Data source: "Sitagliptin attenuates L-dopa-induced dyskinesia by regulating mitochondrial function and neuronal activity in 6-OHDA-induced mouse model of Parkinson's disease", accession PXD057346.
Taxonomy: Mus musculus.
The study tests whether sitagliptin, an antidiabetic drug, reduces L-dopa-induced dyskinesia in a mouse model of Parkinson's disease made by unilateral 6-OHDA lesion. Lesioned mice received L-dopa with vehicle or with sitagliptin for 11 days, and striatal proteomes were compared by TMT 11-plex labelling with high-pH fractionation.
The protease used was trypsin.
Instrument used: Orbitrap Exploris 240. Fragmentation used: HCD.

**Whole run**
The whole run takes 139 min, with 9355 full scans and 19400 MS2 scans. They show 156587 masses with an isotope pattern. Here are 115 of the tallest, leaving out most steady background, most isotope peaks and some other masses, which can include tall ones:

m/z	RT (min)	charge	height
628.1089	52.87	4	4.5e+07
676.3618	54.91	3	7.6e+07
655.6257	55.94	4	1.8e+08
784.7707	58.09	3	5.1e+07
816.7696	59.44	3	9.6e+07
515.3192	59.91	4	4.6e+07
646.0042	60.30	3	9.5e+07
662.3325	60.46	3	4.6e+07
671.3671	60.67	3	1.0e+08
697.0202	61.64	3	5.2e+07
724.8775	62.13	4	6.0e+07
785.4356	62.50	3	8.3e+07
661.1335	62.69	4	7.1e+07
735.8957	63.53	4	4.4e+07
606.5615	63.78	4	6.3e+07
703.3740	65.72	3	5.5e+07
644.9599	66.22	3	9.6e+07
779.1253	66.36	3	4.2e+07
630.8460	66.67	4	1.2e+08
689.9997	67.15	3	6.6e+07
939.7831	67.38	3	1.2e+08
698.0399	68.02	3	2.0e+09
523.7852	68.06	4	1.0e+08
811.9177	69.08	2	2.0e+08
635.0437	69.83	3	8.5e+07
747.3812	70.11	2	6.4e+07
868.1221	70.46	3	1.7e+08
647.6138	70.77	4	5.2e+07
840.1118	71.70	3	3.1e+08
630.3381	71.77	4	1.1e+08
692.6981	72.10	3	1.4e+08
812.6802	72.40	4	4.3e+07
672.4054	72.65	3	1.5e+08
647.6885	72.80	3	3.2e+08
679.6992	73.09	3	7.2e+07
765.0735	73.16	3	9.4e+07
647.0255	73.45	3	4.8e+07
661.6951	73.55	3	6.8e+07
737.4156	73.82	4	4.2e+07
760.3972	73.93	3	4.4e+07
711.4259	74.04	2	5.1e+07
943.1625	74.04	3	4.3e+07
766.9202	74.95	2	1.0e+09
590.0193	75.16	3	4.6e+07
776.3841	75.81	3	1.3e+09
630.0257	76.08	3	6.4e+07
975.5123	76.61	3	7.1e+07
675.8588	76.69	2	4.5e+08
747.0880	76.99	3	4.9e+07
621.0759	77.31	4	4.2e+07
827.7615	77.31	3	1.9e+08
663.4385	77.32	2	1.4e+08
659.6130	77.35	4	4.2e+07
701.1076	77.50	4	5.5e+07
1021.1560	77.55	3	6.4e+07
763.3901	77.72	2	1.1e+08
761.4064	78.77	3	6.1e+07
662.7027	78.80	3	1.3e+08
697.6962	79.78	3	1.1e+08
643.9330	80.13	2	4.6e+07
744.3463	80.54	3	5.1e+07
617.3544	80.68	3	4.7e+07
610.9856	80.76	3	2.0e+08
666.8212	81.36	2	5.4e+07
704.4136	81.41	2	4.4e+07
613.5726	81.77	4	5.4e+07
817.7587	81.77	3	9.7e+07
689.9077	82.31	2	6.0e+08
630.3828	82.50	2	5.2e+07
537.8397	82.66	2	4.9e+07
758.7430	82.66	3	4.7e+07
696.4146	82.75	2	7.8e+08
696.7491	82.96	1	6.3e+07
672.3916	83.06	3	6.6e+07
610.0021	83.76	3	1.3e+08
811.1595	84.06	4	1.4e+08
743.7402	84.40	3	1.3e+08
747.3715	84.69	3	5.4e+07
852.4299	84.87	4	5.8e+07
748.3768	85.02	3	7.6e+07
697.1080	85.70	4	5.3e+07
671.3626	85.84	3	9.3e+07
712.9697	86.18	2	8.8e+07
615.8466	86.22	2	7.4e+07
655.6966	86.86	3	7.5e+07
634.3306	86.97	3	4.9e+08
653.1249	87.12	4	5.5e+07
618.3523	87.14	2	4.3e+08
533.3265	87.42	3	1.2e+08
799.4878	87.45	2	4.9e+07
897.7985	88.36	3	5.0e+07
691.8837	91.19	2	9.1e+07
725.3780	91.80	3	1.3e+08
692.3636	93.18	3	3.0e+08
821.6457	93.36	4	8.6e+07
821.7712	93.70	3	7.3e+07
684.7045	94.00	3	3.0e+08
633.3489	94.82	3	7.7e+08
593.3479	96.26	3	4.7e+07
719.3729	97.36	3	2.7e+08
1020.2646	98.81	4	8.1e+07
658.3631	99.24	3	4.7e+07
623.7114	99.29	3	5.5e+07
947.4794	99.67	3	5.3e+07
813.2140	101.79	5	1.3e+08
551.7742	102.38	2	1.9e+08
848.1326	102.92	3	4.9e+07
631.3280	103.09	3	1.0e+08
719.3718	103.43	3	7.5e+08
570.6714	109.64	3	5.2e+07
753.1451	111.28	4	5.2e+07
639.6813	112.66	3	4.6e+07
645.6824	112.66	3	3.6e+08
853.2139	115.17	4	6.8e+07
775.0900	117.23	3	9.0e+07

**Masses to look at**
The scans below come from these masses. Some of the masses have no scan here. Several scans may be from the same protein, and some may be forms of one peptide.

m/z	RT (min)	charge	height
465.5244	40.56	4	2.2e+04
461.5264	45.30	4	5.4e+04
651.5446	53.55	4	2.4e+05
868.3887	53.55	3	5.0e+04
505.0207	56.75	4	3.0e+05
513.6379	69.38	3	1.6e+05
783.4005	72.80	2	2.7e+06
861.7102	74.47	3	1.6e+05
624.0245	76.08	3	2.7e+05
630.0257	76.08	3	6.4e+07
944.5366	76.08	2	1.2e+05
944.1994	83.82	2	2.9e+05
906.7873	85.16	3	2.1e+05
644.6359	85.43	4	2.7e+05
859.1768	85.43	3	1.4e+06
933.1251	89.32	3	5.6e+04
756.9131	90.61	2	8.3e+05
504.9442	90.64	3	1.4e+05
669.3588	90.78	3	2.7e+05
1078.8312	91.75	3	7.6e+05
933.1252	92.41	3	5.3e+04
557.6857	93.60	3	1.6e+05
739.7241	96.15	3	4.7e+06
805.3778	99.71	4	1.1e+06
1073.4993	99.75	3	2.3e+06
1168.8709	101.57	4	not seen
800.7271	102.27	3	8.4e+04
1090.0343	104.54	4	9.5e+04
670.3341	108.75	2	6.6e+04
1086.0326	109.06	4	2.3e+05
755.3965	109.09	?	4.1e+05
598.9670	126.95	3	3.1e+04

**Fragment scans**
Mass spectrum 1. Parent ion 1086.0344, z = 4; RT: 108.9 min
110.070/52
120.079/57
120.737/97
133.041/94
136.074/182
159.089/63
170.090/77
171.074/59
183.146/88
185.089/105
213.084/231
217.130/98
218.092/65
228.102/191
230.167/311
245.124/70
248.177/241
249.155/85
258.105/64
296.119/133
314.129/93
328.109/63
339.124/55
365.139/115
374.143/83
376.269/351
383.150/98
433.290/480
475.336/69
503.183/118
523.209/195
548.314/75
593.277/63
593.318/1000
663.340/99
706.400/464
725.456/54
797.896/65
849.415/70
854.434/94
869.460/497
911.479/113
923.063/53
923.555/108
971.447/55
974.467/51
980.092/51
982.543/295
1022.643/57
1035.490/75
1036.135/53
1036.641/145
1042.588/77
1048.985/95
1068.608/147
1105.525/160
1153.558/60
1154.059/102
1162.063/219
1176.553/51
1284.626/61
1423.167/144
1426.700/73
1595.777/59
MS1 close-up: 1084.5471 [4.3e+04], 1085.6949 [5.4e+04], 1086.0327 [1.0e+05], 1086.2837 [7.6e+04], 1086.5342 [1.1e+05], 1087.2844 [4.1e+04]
Candidates, best first: {"(+229.16)-NMQEPIALHEMDTSNGVLLPFYDPDTSIIYLC(+57.02)GK(+229.16) via the M+1 peak": 0.90}
Protein: Coronin-1C (Coro1c, Q9WUM4)
Identified fragments:
110.070,imm H
120.079,imm F
133.041,imm C(cam)
136.074,imm Y
185.089,int DP-28
213.084,int DP
217.130,int PF-28
230.167,intact tag
245.124,int PF
258.105,int QE
296.119,int PDT-18
314.129,int PDT
328.109,int DPD
376.269,y1
433.290,y2
523.209,int PFYD
548.314,y7^2
593.318,y3
706.400,y4
869.460,y5
982.543,y6
1048.985,b17^2
1105.525,b18^2
1153.558,b19-17^2
1154.059,b19-17^2 13C
1162.063,b19^2
1423.167,b23^2

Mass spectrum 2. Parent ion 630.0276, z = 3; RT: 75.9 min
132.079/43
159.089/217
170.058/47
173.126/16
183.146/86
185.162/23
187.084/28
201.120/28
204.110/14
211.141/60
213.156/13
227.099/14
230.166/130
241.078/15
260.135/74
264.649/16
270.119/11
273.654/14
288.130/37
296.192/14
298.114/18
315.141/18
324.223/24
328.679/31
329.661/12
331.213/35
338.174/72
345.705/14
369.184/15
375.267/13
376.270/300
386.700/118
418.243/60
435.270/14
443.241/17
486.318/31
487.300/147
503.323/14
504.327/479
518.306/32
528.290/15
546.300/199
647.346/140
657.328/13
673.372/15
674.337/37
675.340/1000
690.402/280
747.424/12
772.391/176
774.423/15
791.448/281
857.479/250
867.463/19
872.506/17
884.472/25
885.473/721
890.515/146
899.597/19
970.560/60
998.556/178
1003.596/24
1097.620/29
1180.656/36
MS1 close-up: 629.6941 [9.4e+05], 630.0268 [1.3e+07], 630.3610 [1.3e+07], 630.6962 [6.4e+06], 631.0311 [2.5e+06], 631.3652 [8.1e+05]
Candidates, best first: {"(+229.16)-TSQEPLIVTWQK(+229.16)": 0.99}
Protein: OX-2 membrane glycoprotein (Cd200, O54901)
Identified fragments:
159.089,imm W
173.126,int VT-28
183.146,int PL-28
185.162,int IV-28
201.120,int VT
211.141,int PL
213.156,int IV
227.099,int EP
230.166,intact tag
260.135,int TW-28
270.119,int TW-18
288.130,int TW
315.141,int WQ
324.223,int PLI
331.213,b1
345.705,y3^2
376.270,y1
418.243,b2
486.318,y2-18
487.300,y2-17
504.327,y2
518.306,a3
528.290,b3-18
546.300,b3
647.346,a4
657.328,b4-18
673.372,y3-17
675.340,b4
690.402,y3
772.391,b5
774.423,y4-17
791.448,y4
857.479,a6
867.463,b6-18
872.506,y5-18
885.473,b6
890.515,y5
970.560,a7
998.556,b7
1003.596,y6
1097.620,b8
1180.656,b9-18

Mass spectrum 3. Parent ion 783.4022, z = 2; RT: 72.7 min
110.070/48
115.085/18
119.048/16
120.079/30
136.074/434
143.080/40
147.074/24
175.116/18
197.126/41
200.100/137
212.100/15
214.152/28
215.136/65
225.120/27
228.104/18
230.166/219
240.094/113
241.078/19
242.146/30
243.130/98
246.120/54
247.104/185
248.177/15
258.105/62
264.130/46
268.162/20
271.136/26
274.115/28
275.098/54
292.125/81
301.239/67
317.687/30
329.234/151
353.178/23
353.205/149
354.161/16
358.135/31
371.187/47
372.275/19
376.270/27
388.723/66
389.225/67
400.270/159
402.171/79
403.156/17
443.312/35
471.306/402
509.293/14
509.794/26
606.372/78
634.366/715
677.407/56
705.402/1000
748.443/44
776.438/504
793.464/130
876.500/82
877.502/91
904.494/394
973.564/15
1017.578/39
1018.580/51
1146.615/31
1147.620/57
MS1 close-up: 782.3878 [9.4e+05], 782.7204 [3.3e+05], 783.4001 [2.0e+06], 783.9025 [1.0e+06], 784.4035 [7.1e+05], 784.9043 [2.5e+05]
Candidates, best first: none found

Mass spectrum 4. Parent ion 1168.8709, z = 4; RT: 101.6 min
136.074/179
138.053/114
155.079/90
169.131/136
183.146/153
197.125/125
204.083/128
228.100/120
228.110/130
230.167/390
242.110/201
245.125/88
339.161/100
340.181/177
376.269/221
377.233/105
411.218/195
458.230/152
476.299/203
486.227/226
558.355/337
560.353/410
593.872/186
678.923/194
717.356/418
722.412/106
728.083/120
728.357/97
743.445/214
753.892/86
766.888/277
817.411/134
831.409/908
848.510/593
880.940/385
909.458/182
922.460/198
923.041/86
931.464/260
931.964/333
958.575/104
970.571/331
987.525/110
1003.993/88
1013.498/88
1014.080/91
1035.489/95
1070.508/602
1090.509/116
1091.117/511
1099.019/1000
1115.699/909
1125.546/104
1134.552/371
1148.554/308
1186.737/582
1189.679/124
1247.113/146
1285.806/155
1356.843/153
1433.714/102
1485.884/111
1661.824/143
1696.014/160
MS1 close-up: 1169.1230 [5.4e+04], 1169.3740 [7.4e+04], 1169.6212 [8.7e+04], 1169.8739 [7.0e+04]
Candidates, best first: {"(+229.16)-FVPREEGPYEVEVTYDGVPVPGSPFPLEAVAPTK(+229.16)PSK(+229.16)": 0.99}
Protein: Filamin-A (Flna, Q8BTM8)
Identified fragments:
136.074,imm Y
155.079,int GP
169.131,int VP-28
197.125,int VP
230.167,intact tag
242.110,int PGS
245.125,int PF
339.161,int PGSP
340.181,int PLE
376.269,y1
377.233,b1
411.218,int PLEA
476.299,b2
486.227,int PGSPF
558.355,y6^2
560.353,y3
593.872,y7^2
678.923,y9^2
717.356,b10^2
743.445,y10^2
766.888,b11^2
831.409,b12^2
848.510,y12^2
880.940,b13^2
922.460,b14-18^2
931.464,b14^2
931.964,b14^2 13C
970.571,y14^2
987.525,b6
1003.993,b15-18^2
1014.080,y15^2
1070.508,b16^2
1090.509,b17-17^2
1091.117,y17^2
1099.019,b17^2
1115.699,y6
1148.554,b18^2
1186.737,y7
1285.806,y8
1356.843,y9
1433.714,b10
1485.884,y10
1661.824,b12
1696.014,y12

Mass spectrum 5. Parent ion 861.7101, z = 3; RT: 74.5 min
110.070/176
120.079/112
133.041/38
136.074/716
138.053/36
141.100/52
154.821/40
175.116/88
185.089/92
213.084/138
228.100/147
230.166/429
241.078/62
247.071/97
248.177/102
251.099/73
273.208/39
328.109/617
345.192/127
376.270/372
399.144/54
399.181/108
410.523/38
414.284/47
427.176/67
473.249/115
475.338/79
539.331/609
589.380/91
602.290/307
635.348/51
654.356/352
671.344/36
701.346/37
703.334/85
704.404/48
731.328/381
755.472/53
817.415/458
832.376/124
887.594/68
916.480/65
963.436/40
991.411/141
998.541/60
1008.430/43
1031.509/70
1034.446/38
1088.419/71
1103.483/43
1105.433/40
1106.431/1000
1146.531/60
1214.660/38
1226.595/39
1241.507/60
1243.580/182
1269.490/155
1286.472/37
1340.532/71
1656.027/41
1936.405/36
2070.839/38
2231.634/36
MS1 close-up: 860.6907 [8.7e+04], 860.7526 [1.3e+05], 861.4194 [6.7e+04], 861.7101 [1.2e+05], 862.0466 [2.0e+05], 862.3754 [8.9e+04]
Candidates, best first: {"(+229.16)-DQEEEMDYAPDDVYDYK(+229.16)": 0.99}
Protein: RNA polymerase II-associated factor 1 homolog (Paf1, Q8K2T8)
Identified fragments:
136.074,imm Y
185.089,int PD-28
213.084,int PD
230.166,intact tag
247.071,int MD
328.109,int PDD
345.192,b1
376.270,y1
399.144,int APDD
427.176,int PDDV
473.249,b2
539.331,y2
602.290,b3
654.356,y3
703.334,a4
731.328,b4
817.415,y4
916.480,y5
991.411,b6
1031.509,y6
1088.419,b7-18
1106.431,b7
1146.531,y7
1241.507,a8
1243.580,y8
1269.490,b8
1340.532,b9

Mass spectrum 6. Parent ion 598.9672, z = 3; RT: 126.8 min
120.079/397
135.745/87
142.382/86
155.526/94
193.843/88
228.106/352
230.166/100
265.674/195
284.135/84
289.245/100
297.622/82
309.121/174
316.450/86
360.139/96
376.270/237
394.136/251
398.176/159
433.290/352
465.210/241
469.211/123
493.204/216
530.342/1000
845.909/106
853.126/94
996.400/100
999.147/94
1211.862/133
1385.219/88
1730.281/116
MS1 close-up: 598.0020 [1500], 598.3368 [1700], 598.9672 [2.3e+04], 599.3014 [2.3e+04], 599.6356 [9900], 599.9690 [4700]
Candidates, best first: {"(+42.01)-M(+15.99)DSASQRRFQPGK(+229.16)": 0.90}
Protein: Uncharacterized protein (Dgkeos, Q8C8U9)
Identified fragments:
120.079,imm F
265.674,y3^2
376.270,y1
433.290,y2
530.342,y3

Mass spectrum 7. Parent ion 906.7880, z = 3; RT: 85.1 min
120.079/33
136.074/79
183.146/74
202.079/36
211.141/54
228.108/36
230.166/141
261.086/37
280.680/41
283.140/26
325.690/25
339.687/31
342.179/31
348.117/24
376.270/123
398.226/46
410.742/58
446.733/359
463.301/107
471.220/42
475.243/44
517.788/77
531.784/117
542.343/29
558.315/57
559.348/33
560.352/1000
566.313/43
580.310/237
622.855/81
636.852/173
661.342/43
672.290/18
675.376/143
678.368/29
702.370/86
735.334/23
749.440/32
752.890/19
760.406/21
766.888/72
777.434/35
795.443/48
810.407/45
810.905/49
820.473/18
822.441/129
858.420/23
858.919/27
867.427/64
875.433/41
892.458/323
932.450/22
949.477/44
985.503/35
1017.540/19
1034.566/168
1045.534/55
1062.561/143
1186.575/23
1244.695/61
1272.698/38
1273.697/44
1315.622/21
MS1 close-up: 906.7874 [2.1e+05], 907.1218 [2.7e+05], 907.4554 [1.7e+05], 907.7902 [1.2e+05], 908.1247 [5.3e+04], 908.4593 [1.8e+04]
Candidates, best first: {"(+229.16)-YREVN(+0.98)GLPIMESNYFDPSK(+229.16)": 0.99}
Protein: NADH dehydrogenase [ubiquinone] 1 beta subcomplex subunit 11, mitochondrial (Ndufb11, O09111)
Identified fragments:
120.079,imm F
136.074,imm Y
183.146,int LP-28
202.079,int SN
211.141,int LP
230.166,intact tag
261.086,int ME
280.680,y3^2
339.687,b3^2
342.179,int PIM
348.117,int MES
376.270,y1
446.733,b5^2
463.301,y2
471.220,int PIME
475.243,b6^2
531.784,b7^2
542.343,y3-18
560.352,y3
580.310,b8^2
636.852,b9^2
661.342,b3-17
672.290,int PIMESN
675.376,y4
678.368,b3
702.370,b10^2
749.440,a4
760.406,b4-17
766.888,b11^2
777.434,b4
810.407,b12^2
810.905,b12^2 13C
822.441,y5
858.420,b13-18^2
858.919,b13-17^2
867.427,b13^2
875.433,b5-17
892.458,b5
932.450,b6-17
949.477,b6
985.503,y6
1034.566,a7
1045.534,b7-17
1062.561,b7
1186.575,y8
1244.695,a9
1272.698,b9
1273.697,b9 13C
1315.622,y9

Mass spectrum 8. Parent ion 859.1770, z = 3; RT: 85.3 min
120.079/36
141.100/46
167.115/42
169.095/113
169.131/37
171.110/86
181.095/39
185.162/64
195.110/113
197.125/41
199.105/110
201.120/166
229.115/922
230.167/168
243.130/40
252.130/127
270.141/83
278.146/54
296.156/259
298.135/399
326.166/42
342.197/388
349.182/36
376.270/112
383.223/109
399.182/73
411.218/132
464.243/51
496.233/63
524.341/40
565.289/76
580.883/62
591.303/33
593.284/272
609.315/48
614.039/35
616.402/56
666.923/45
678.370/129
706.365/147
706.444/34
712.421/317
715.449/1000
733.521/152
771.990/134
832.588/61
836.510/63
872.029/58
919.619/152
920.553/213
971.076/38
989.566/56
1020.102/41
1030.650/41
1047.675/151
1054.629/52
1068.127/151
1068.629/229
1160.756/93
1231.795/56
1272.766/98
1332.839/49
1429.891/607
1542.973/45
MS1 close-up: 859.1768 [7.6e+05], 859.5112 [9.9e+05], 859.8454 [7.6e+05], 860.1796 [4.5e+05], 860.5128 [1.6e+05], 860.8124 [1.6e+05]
Candidates, best first: {"VELVPPTPAEIPTAIQSVK(+229.16)K(+229.16)": 0.99}
Protein: ATP synthase F(0) complex subunit g, mitochondrial (Atp5mg, Q9CPQ8)
Identified fragments:
141.100,int PA-28
167.115,int PP-28
169.095,int PA
169.131,int VP-28
171.110,int PT-28
181.095,int PT-18
195.110,int PP
197.125,int VP
199.105,int PT
201.120,a2
229.115,b2
230.167,intact tag
243.130,int EL
252.130,int TPA-18
270.141,int TPA
278.146,int PPT-18
296.156,int PPT
298.135,int PAE
342.197,b3
376.270,y1
383.223,int IPTA
399.182,int TPAE
411.218,int PAEI
464.243,int PPTPA
496.233,int PTPAE
524.341,y5^2
580.883,y6^2
593.284,int PPTPAE
609.315,int PTPAEI
616.402,y7^2
666.923,y8^2
706.444,y9-18^2
715.449,y9^2
733.521,y2
771.990,y10^2
832.588,y3
836.510,y11^2
872.029,y12^2
919.619,y4
920.553,y13^2
971.076,y14^2
1030.650,y5-17
1047.675,y5
1068.127,y16^2
1068.629,y16^2 13C
1160.756,y6
1231.795,y7
1332.839,y8
1429.891,y9
1542.973,y10

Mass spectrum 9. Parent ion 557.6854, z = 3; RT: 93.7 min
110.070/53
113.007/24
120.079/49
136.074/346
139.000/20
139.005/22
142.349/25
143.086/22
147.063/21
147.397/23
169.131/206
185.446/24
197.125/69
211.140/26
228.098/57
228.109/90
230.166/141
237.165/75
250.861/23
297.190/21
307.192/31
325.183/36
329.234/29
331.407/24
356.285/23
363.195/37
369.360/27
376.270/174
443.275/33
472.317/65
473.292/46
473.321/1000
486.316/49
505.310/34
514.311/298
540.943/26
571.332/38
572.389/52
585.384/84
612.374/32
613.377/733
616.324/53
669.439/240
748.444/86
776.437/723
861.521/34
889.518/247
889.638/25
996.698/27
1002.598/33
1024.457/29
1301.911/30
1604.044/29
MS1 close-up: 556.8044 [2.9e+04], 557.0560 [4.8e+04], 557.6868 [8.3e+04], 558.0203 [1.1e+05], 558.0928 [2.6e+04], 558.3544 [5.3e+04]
Candidates, best first: {"(+229.16)-VNAVYLLPVPK(+229.16)": 0.99}
Protein: Probable helicase with zinc finger domain (Helz, Q6DFV5)
Identified fragments:
136.074,imm Y
169.131,int PV-28
197.125,int PV
211.140,int LP
230.166,intact tag
237.165,y2^2
329.234,b1
376.270,y1
443.275,b2
473.321,y2
486.316,a3
514.311,b3
572.389,y3
585.384,a4
613.377,b4
669.439,y4
748.444,a5
776.437,b5
861.521,a6
889.518,b6
1002.598,b7

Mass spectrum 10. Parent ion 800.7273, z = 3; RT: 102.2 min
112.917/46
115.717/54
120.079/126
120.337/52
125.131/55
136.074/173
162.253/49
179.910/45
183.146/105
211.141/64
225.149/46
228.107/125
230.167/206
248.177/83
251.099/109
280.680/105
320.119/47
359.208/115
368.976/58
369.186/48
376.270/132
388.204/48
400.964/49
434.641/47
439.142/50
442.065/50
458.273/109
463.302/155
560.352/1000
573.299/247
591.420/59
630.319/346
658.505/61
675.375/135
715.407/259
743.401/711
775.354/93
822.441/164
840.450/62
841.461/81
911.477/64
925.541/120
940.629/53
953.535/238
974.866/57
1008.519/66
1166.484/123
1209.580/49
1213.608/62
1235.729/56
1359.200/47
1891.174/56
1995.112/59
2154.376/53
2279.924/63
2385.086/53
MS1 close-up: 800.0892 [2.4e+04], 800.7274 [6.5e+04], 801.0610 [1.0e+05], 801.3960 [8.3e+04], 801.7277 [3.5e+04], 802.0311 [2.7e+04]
Relative to scan 7, the neutral mass is about 318.18 Da lighter. Shared peaks include that scan's y1, y2, y3, y3^2, y4 and y5.
Candidates, best first: {"(+229.16)-EVN(+0.98)GLPIMESN(+0.98)YFDPSK(+229.16)": 0.95, "(+229.16)-EVN(+0.98)GLPIMESNYFDPSK(+229.16) via the M+1 peak": 0.05}
Protein: NADH dehydrogenase [ubiquinone] 1 beta subcomplex subunit 11, mitochondrial (Ndufb11, O09111)
Identified fragments (top candidate):
120.079,imm F
136.074,imm Y
183.146,int LP-28
211.141,int LP
230.167,intact tag
280.680,y3^2
359.208,b1
376.270,y1
458.273,b2
463.302,y2
560.352,y3
573.299,b3
630.319,b4
675.375,y4
715.407,a5
743.401,b5
822.441,y5
840.450,b6
925.541,a7
953.535,b7
1213.608,b9

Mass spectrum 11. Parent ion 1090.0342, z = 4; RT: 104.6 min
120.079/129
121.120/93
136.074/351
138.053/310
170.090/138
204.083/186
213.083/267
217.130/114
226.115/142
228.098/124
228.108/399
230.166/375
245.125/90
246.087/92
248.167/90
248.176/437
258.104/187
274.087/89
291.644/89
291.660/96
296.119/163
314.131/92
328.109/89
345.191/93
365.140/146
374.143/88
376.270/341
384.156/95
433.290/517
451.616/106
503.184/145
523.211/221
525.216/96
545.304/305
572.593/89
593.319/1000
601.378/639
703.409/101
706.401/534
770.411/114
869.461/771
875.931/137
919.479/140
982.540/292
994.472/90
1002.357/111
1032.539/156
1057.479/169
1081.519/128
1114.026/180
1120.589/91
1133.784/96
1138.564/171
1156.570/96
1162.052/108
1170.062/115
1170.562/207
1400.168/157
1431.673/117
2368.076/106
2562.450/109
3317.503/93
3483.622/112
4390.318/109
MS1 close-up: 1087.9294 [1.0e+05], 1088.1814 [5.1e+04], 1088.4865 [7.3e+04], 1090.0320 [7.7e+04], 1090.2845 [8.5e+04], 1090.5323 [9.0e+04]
Candidates, best first: {"(+229.16)-N(+0.98)M(+15.99)QEPIALHEMDTSNGVLLPFYDPDTSIIYLC(+57.02)GK(+229.16)": 0.55, "(+229.16)-N(+0.98)MQEPIALHEM(+15.99)DTSNGVLLPFYDPDTSIIYLC(+57.02)GK(+229.16)": 0.25}
Protein: Coronin-1C (Coro1c, Q9WUM4)
Identified fragments (top candidate):
120.079,imm F
136.074,imm Y
230.166,intact tag
296.119,int PDT-18
314.131,int PDT
328.109,int DPD
345.191,b1
376.270,y1
433.290,y2
523.211,int PFYD
593.319,y3
706.401,y4
869.461,y5
982.540,y6
1057.479,b17^2
1114.026,b18^2
1162.052,b19-17^2
1170.562,b19^2
1431.673,b23^2

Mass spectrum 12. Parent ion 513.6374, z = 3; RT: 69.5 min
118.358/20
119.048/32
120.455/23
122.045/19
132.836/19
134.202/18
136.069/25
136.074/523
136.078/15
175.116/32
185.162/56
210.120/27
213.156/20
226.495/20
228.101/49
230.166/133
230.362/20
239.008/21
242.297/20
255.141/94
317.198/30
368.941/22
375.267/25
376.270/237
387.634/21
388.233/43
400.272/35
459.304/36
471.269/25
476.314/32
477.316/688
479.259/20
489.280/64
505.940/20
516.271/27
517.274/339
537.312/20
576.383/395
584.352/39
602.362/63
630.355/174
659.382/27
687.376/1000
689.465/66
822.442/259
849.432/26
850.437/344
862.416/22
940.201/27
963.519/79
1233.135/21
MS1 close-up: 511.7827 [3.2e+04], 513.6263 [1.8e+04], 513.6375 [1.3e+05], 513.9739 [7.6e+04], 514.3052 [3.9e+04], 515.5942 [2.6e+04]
Candidates, best first: {"(+229.16)-SAELGYLVTK(+229.16)": 0.99}
Protein: Protocadherin gamma A10 (Pcdhga10, Q91XY9)
Identified fragments:
136.074,imm Y
185.162,int LV-28
213.156,int LV
230.166,intact tag
317.198,b1
376.270,y1
388.233,b2
459.304,y2-18
477.316,y2
489.280,a3
517.274,b3
576.383,y3
602.362,a4
630.355,b4
659.382,a5
687.376,b5
689.465,y4
822.442,a6
850.437,b6
963.519,b7

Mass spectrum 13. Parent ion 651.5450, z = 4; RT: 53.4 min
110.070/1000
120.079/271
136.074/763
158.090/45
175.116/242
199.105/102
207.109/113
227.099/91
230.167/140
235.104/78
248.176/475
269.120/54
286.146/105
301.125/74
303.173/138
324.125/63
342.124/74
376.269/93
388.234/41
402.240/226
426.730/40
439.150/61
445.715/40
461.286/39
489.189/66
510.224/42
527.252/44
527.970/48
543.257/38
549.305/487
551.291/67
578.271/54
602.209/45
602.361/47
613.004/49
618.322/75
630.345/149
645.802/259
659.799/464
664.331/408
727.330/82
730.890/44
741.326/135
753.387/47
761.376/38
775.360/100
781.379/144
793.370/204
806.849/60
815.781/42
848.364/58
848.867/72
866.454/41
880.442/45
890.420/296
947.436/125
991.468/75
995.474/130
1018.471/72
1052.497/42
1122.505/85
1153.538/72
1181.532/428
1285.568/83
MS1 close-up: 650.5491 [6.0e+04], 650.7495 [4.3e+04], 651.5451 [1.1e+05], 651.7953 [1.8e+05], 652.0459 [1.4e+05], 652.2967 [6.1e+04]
Candidates, best first: {"(+229.16)-YASTEVDGEHYMTPEDFVQR": 0.99}
Protein: Electrogenic aspartate/glutamate antiporter SLC25A12, mitochondrial (Slc25a12, Q8BH59)
Identified fragments:
110.070,imm H
120.079,imm F
136.074,imm Y
158.090,y1-17
175.116,y1
199.105,int TP
227.099,int PE
230.167,intact tag
286.146,y2-17
301.125,int HY
303.173,y2
324.125,int GEH
342.124,int PED
402.240,y3
439.150,int DGEH
445.715,y7^2
489.189,int PEDF
549.305,y4
551.291,b3
659.799,b10^2
664.331,y5
741.326,b11^2
753.387,a5
775.360,y6-18
781.379,b5
793.370,y6
806.849,b12^2
848.364,b13-18^2
848.867,b13-18^2 13C
880.442,b6
890.420,y7
991.468,y8
995.474,b7
1052.497,b8
1122.505,y9
1153.538,a9
1181.532,b9
1285.568,y10

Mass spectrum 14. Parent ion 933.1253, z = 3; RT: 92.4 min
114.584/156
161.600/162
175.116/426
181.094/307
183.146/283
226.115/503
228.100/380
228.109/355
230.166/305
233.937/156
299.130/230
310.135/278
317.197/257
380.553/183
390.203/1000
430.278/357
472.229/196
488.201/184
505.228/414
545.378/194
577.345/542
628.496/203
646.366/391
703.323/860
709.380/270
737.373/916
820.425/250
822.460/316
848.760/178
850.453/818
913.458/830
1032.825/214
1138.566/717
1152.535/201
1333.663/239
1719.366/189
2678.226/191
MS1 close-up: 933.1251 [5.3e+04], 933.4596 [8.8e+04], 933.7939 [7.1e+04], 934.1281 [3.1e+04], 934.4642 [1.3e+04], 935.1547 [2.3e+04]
Candidates, best first: {"(+229.16)-SLFC(+57.02)LPSGGPSPTEPQPLPTN(+0.98)SQR": 0.85}
Protein: Family with sequence similarity 124, member A (Fam124a, D3Z5V4)
Identified fragments:
175.116,y1
226.115,int PQ
230.166,intact tag
299.130,int PSGG
317.197,b1
390.203,y3
430.278,b2
488.201,y4-17
505.228,y4
577.345,b3
703.323,y6
709.380,a4
737.373,b4
822.460,a5
850.453,b5
913.458,y8
1138.566,y10

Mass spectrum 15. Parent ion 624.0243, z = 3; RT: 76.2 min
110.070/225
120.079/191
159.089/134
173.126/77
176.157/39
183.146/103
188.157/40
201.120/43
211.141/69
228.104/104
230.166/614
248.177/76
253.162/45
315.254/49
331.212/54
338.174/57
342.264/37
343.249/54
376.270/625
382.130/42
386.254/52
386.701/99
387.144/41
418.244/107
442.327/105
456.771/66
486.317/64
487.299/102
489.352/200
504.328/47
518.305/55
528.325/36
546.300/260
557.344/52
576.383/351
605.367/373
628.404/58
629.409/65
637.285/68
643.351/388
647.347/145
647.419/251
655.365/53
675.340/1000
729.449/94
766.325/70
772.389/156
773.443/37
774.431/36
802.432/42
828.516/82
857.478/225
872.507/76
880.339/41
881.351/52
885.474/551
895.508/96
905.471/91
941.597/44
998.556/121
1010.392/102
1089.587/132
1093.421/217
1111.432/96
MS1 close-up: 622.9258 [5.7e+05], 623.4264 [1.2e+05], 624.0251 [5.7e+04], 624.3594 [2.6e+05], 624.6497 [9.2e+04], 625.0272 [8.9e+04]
Against scan 2, this peptide measures about 18.01 Da lighter. The peaks in common include scan 2's b2, b3, b4, b5, b6, b7, y1 and y2. Moved by the same mass: that scan's y4 to 773.443, y5 to 872.507.
Candidates, best first: {"(+229.16)-TSQEPLIVT(-18.01)WQK(+229.16)": 0.75}
Protein: OX-2 membrane glycoprotein (Cd200, O54901), if the peptide is right
Identified fragments:
159.089,imm W
230.166,intact tag
331.212,b1
376.270,y1
418.244,b2
486.317,y2-18
487.299,y2-17
504.328,y2
518.305,a3
546.300,b3
647.347,a4
675.340,b4
772.389,b5
773.443,y4
857.478,a6
872.507,y5
885.474,b6
998.556,b7

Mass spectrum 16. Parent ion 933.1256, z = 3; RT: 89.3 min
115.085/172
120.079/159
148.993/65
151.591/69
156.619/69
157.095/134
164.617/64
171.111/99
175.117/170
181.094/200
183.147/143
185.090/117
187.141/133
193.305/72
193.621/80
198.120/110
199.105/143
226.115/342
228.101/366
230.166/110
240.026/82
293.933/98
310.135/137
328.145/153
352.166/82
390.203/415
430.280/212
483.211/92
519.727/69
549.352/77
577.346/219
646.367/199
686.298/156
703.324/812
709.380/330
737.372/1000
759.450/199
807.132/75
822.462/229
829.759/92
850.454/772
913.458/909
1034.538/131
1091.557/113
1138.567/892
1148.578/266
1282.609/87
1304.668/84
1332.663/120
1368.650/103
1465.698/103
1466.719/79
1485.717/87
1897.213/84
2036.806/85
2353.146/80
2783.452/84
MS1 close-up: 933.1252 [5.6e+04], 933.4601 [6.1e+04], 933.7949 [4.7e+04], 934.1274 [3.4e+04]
The same precursor as scan 14, but 3 min earlier. The peaks in common include scan 14's b3, b4, b5, y1, y3, y6, y8 and y10.
Candidates, best first: {"(+229.16)-SLFC(+57.02)LPSGGPSPTEPQPLPTN(+0.98)SQR": 0.98}
Protein: Family with sequence similarity 124, member A (Fam124a, D3Z5V4)
Identified fragments:
120.079,imm F
157.095,int PS-28
171.111,int PT-28
175.117,y1
181.094,int PT-18
185.090,int PS
198.120,int PQ-28
199.105,int PT
226.115,int PQ
230.166,intact tag
310.135,int PTE-18
328.145,int PTE
352.166,y6^2
390.203,y3
430.280,b2
483.211,int PSGGPS
549.352,a3
577.346,b3
686.298,y6-17
703.324,y6
709.380,a4
737.372,b4
822.462,a5
850.454,b5
913.458,y8
1034.538,b7
1091.557,b8
1138.567,y10
1148.578,b9
1304.668,a11
1332.663,b11
1368.650,y12
1465.698,y13

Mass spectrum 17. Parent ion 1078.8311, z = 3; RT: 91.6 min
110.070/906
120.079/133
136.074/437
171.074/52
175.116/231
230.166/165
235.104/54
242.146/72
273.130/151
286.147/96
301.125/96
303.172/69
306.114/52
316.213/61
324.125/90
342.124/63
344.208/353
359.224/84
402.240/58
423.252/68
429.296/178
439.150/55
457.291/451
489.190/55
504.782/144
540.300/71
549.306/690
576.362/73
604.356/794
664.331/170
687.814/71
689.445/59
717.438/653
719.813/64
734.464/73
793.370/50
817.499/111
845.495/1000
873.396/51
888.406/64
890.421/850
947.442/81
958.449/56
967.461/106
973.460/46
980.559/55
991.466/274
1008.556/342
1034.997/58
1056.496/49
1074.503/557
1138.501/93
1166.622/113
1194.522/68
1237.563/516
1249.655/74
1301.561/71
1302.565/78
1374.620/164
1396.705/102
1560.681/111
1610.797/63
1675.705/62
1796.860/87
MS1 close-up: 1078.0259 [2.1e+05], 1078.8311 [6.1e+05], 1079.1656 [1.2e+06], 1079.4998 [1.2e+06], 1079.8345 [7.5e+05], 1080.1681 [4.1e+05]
Against scan 13, this peptide measures about 631.32 Da heavier. Recurring here: scan 13's y1, y2, y3, y4, y5, y6, y7 and y8.
Candidates, best first: {"(+229.16)-NIFLQYASTEVDGEHYM(+15.99)TPEDFVQR": 0.99}
Protein: Electrogenic aspartate/glutamate antiporter SLC25A12, mitochondrial (Slc25a12, Q8BH59)
Identified fragments:
110.070,imm H
120.079,imm F
136.074,imm Y
175.116,y1
230.166,intact tag
235.104,int YA
242.146,int LQ
273.130,int HY-28
286.147,y2-17
301.125,int HY
303.172,y2
306.114,int GEH-18
316.213,a1
324.125,int GEH
342.124,int PED
344.208,b1
402.240,y3
429.296,a2
439.150,int DGEH
457.291,b2
489.190,int PEDF
549.306,y4
576.362,a3
604.356,b3
664.331,y5
687.814,y11-64^2
689.445,a4
717.438,b4
719.813,y11^2
793.370,y6
817.499,a5
845.495,b5
873.396,y7-17
890.421,y7
958.449,b15-18^2
967.461,b15^2
973.460,y8-18
980.559,a6
991.466,y8
1008.556,b6
1074.503,y9-64
1138.501,y9
1166.622,b8
1237.563,y10-64
1249.655,b9-18
1301.561,y10
1302.565,y10 13C
1374.620,y11-64
1396.705,b10
1560.681,y13-64
1610.797,b12
1675.705,y14-64
1796.860,b14

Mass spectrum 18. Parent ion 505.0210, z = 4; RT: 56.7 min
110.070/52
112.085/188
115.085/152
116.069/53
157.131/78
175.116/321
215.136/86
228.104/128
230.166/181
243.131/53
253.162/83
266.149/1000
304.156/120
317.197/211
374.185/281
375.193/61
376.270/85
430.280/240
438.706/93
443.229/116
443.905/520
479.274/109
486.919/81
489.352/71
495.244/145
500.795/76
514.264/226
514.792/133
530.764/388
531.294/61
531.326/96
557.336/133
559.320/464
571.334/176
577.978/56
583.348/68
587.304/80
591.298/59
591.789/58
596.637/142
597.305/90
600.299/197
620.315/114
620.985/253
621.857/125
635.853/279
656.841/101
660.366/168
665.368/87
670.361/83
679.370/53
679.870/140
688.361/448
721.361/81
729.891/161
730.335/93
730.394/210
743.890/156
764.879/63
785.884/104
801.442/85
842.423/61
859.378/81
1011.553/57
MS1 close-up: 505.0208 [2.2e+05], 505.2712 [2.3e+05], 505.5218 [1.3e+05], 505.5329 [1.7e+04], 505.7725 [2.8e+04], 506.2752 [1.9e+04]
Candidates, best first: {"(+229.16)-SLEELRALESEARER": 0.99}
Protein: Lysine-specific demethylase 5C (Kdm5c, P41230)
Identified fragments:
112.085,imm R-17
175.116,y1
215.136,int LE-28
230.166,intact tag
243.131,int LE
266.149,y4^2
304.156,y2
317.197,b1
374.185,y6^2
430.280,b2
438.706,y7^2
443.229,y3-17
443.905,y11^3
479.274,b6^2
486.919,y12^3
495.244,y8^2
514.264,y4-17
514.792,b7^2
530.764,y9^2
531.294,y4
531.326,a3
559.320,b3
571.334,b8^2
600.299,y10-17^2
635.853,b9^2
656.841,y11-17^2
660.366,a4
679.370,b10^2
688.361,b4
721.361,y12-17^2
730.335,y6-17
743.890,b11^2
785.884,y13-17^2
801.442,b5
842.423,y14-17^2
859.378,y7-17
1011.553,b7-17

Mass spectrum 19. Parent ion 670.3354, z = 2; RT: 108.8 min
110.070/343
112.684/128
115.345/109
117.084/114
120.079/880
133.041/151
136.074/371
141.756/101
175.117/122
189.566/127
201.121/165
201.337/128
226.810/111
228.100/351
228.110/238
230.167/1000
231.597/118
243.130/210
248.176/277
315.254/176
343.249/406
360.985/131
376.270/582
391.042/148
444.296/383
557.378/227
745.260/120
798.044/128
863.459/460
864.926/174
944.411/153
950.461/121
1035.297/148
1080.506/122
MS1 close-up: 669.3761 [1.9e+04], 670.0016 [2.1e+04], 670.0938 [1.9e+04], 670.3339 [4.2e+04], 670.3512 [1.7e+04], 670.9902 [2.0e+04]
Candidates, best first: no reliable match

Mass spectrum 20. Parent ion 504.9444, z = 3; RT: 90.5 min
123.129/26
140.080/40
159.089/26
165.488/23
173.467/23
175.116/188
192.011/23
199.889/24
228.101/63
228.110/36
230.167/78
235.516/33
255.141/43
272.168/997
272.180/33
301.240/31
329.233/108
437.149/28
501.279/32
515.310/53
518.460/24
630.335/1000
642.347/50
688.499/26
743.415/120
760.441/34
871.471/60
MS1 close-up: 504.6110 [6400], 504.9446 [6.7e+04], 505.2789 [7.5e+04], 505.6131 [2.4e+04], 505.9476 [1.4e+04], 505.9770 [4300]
Candidates, best first: {"(+229.16)-VWDLQAALDPR": 0.99}
Protein: F-box/WD repeat-containing protein 11 (Fbxw11, Q5SRY7)
Identified fragments:
159.089,imm W
175.116,y1
230.167,intact tag
255.141,y2-17
272.168,y2
301.240,a1
329.233,b1
515.310,b2
630.335,b3
642.347,y6
743.415,b4
871.471,b5

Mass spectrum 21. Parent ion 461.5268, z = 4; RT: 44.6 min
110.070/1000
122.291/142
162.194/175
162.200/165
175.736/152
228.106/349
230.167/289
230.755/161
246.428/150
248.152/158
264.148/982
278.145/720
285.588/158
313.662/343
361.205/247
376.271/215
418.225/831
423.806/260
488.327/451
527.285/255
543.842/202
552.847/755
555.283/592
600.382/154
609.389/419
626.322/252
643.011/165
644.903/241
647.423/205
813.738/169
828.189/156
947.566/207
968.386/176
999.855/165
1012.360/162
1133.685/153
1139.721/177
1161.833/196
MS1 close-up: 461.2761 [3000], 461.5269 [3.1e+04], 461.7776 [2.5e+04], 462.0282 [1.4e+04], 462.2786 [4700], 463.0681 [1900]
Candidates, best first: {"(+229.16)-MGHALEEIK(+229.16)K(+229.16)": 0.99}
Protein: KH domain-containing, RNA-binding, signal transduction-associated protein 3 (Khdrbs3, Q9R226)
Identified fragments:
110.070,imm H
230.167,intact tag
278.145,b3^2
313.662,b4^2
361.205,b1
376.271,y1
418.225,b2
423.806,y3^2
488.327,y4^2
527.285,a3
543.842,y5-18^2
552.847,y5^2
555.283,b3
600.382,y6-18^2
609.389,y6^2
626.322,b4
644.903,y7^2

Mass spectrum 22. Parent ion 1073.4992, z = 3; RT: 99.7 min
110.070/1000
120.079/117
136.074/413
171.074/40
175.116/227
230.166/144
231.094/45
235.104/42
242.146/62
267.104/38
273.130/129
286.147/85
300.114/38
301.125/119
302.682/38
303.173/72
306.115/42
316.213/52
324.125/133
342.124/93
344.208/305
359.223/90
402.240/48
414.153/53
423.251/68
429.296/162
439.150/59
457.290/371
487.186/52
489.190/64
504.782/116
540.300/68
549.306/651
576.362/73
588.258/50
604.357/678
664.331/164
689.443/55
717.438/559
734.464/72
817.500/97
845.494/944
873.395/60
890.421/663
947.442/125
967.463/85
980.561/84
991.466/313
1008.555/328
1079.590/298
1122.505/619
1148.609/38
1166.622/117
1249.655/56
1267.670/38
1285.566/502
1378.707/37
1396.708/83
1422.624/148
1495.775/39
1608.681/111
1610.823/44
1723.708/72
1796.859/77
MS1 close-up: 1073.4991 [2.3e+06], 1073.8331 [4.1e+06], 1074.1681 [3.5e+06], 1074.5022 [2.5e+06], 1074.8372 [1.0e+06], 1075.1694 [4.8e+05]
Against scan 17, the neutral mass is about 16.00 Da lighter. Recurring here: scan 17's b15^2, y1, y2, y3, y4, y5, y7 and y8. Moved by the same mass: scan 17's y9 to 1122.505, y10 to 1285.566.
Candidates, best first: {"(+229.16)-NIFLQYASTEVDGEHYMTPEDFVQR": 0.99}
Protein: Electrogenic aspartate/glutamate antiporter SLC25A12, mitochondrial (Slc25a12, Q8BH59)
Identified fragments:
110.070,imm H
120.079,imm F
136.074,imm Y
175.116,y1
230.166,intact tag
231.094,int TE
235.104,int YA
242.146,int LQ
267.104,int EH
273.130,int HY-28
286.147,y2-17
301.125,int HY
303.173,y2
306.115,int GEH-18
316.213,a1
324.125,int GEH
342.124,int PED
344.208,b1
402.240,y3
429.296,a2
439.150,int DGEH
457.290,b2
487.186,int GEHY
489.190,int PEDF
549.306,y4
576.362,a3
588.258,int PEDFV
604.357,b3
664.331,y5
689.443,a4
717.438,b4
817.500,a5
845.494,b5
873.395,y7-17
890.421,y7
967.463,b15^2
980.561,a6
991.466,y8
1008.555,b6
1079.590,b7
1122.505,y9
1148.609,b8-18
1166.622,b8
1249.655,b9-18
1267.670,b9
1285.566,y10
1378.707,b10-18
1396.708,b10
1422.624,y11
1495.775,b11
1608.681,y13
1723.708,y14
1796.859,b14

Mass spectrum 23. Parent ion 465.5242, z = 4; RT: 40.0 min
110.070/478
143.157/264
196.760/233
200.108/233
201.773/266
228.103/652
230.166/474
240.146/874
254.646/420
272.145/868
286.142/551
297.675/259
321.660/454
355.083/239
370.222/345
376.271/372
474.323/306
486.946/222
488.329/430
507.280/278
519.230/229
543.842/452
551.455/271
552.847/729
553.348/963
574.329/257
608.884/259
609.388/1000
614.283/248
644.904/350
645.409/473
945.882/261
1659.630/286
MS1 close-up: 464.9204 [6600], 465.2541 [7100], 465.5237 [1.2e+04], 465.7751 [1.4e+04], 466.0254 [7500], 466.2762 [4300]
Relative to scan 21, the neutral mass is about 15.99 Da heavier. The peaks in common include scan 21's y1, y4^2, y5^2, y6^2 and y7^2. Shifted by that mass, divided by the ion's charge: that scan's b3^2 to 286.142, b4^2 to 321.660.
Candidates, best first: {"(+229.16)-M(+15.99)GHALEEIK(+229.16)K(+229.16)": 0.99}
Protein: KH domain-containing, RNA-binding, signal transduction-associated protein 3 (Khdrbs3, Q9R226)
Identified fragments:
110.070,imm H
230.166,intact tag
286.142,b3^2
321.660,b4^2
370.222,b2-64
376.271,y1
488.329,y4^2
507.280,b3-64
543.842,y5-18^2
552.847,y5^2
553.348,y5^2 13C
609.388,y6^2
644.904,y7^2
645.409,y7^2 13C

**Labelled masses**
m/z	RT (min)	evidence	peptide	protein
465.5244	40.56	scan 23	(+229.16)-M(+15.99)GHALEEIK(+229.16)K(+229.16)	Khdrbs3
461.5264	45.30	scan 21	(+229.16)-MGHALEEIK(+229.16)K(+229.16)	Khdrbs3
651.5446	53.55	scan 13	(+229.16)-YASTEVDGEHYMTPEDFVQR	Slc25a12
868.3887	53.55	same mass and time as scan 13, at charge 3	(+229.16)-YASTEVDGEHYMTPEDFVQR	Slc25a12
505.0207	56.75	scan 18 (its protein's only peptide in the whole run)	(+229.16)-SLEELRALESEARER	Kdm5c (rests on one peptide)
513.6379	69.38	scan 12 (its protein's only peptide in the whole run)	(+229.16)-SAELGYLVTK(+229.16)	Pcdhga10 (rests on one peptide)
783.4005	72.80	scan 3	unknown	-
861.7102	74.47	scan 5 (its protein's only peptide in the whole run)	(+229.16)-DQEEEMDYAPDDVYDYK(+229.16)	Paf1 (rests on one peptide)
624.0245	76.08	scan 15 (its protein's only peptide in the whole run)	(+229.16)-TSQEPLIVT(-18.01)WQK(+229.16) (uncertain)	Cd200, if the peptide is right (rests on one peptide)
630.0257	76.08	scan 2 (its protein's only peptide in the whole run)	(+229.16)-TSQEPLIVTWQK(+229.16)	Cd200 (rests on one peptide)
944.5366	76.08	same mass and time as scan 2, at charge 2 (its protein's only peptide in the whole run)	(+229.16)-TSQEPLIVTWQK(+229.16)	Cd200 (rests on one peptide)
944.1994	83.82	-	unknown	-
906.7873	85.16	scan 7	(+229.16)-YREVN(+0.98)GLPIMESNYFDPSK(+229.16)	Ndufb11
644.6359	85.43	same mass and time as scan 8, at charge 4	VELVPPTPAEIPTAIQSVK(+229.16)K(+229.16)	Atp5mg
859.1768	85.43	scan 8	VELVPPTPAEIPTAIQSVK(+229.16)K(+229.16)	Atp5mg
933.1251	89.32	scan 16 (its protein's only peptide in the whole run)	(+229.16)-SLFC(+57.02)LPSGGPSPTEPQPLPTN(+0.98)SQR	Fam124a (rests on one peptide)
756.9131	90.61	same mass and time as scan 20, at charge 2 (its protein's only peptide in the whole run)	(+229.16)-VWDLQAALDPR	Fbxw11 (rests on one peptide)
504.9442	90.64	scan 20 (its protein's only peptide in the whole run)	(+229.16)-VWDLQAALDPR	Fbxw11 (rests on one peptide)
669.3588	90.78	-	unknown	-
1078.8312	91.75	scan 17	(+229.16)-NIFLQYASTEVDGEHYM(+15.99)TPEDFVQR	Slc25a12
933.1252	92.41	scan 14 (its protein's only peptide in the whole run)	(+229.16)-SLFC(+57.02)LPSGGPSPTEPQPLPTN(+0.98)SQR	Fam124a (rests on one peptide)
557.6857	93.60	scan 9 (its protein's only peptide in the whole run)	(+229.16)-VNAVYLLPVPK(+229.16)	Helz (rests on one peptide)
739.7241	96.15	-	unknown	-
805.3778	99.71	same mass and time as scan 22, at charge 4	(+229.16)-NIFLQYASTEVDGEHYMTPEDFVQR	Slc25a12
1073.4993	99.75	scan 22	(+229.16)-NIFLQYASTEVDGEHYMTPEDFVQR	Slc25a12
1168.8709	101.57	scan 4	(+229.16)-FVPREEGPYEVEVTYDGVPVPGSPFPLEAVAPTK(+229.16)PSK(+229.16)	Flna
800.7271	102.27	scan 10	(+229.16)-EVN(+0.98)GLPIMESN(+0.98)YFDPSK(+229.16)	Ndufb11
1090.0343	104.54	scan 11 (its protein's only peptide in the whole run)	(+229.16)-N(+0.98)M(+15.99)QEPIALHEMDTSNGVLLPFYDPDTSIIYLC(+57.02)GK(+229.16) (site uncertain)	Coro1c (rests on one peptide)
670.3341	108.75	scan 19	unknown	-
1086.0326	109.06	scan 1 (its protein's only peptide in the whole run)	(+229.16)-NMQEPIALHEMDTSNGVLLPFYDPDTSIIYLC(+57.02)GK(+229.16) via the M+1 peak	Coro1c (rests on one peptide)
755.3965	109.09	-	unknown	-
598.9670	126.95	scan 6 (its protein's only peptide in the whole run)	(+42.01)-M(+15.99)DSASQRRFQPGK(+229.16)	Dgkeos (rests on one peptide)

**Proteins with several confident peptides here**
- Scans 7 and 10: 2 peptides of NADH dehydrogenase [ubiquinone] 1 beta subcomplex subunit 11, mitochondrial (Ndufb11, O09111). These scans cover residues 126-144 of its 151 residues.
- Scans 13, 17 and 22: 2 peptides of Electrogenic aspartate/glutamate antiporter SLC25A12, mitochondrial (Slc25a12, Q8BH59). These scans cover residues 18-42 of its 677 residues.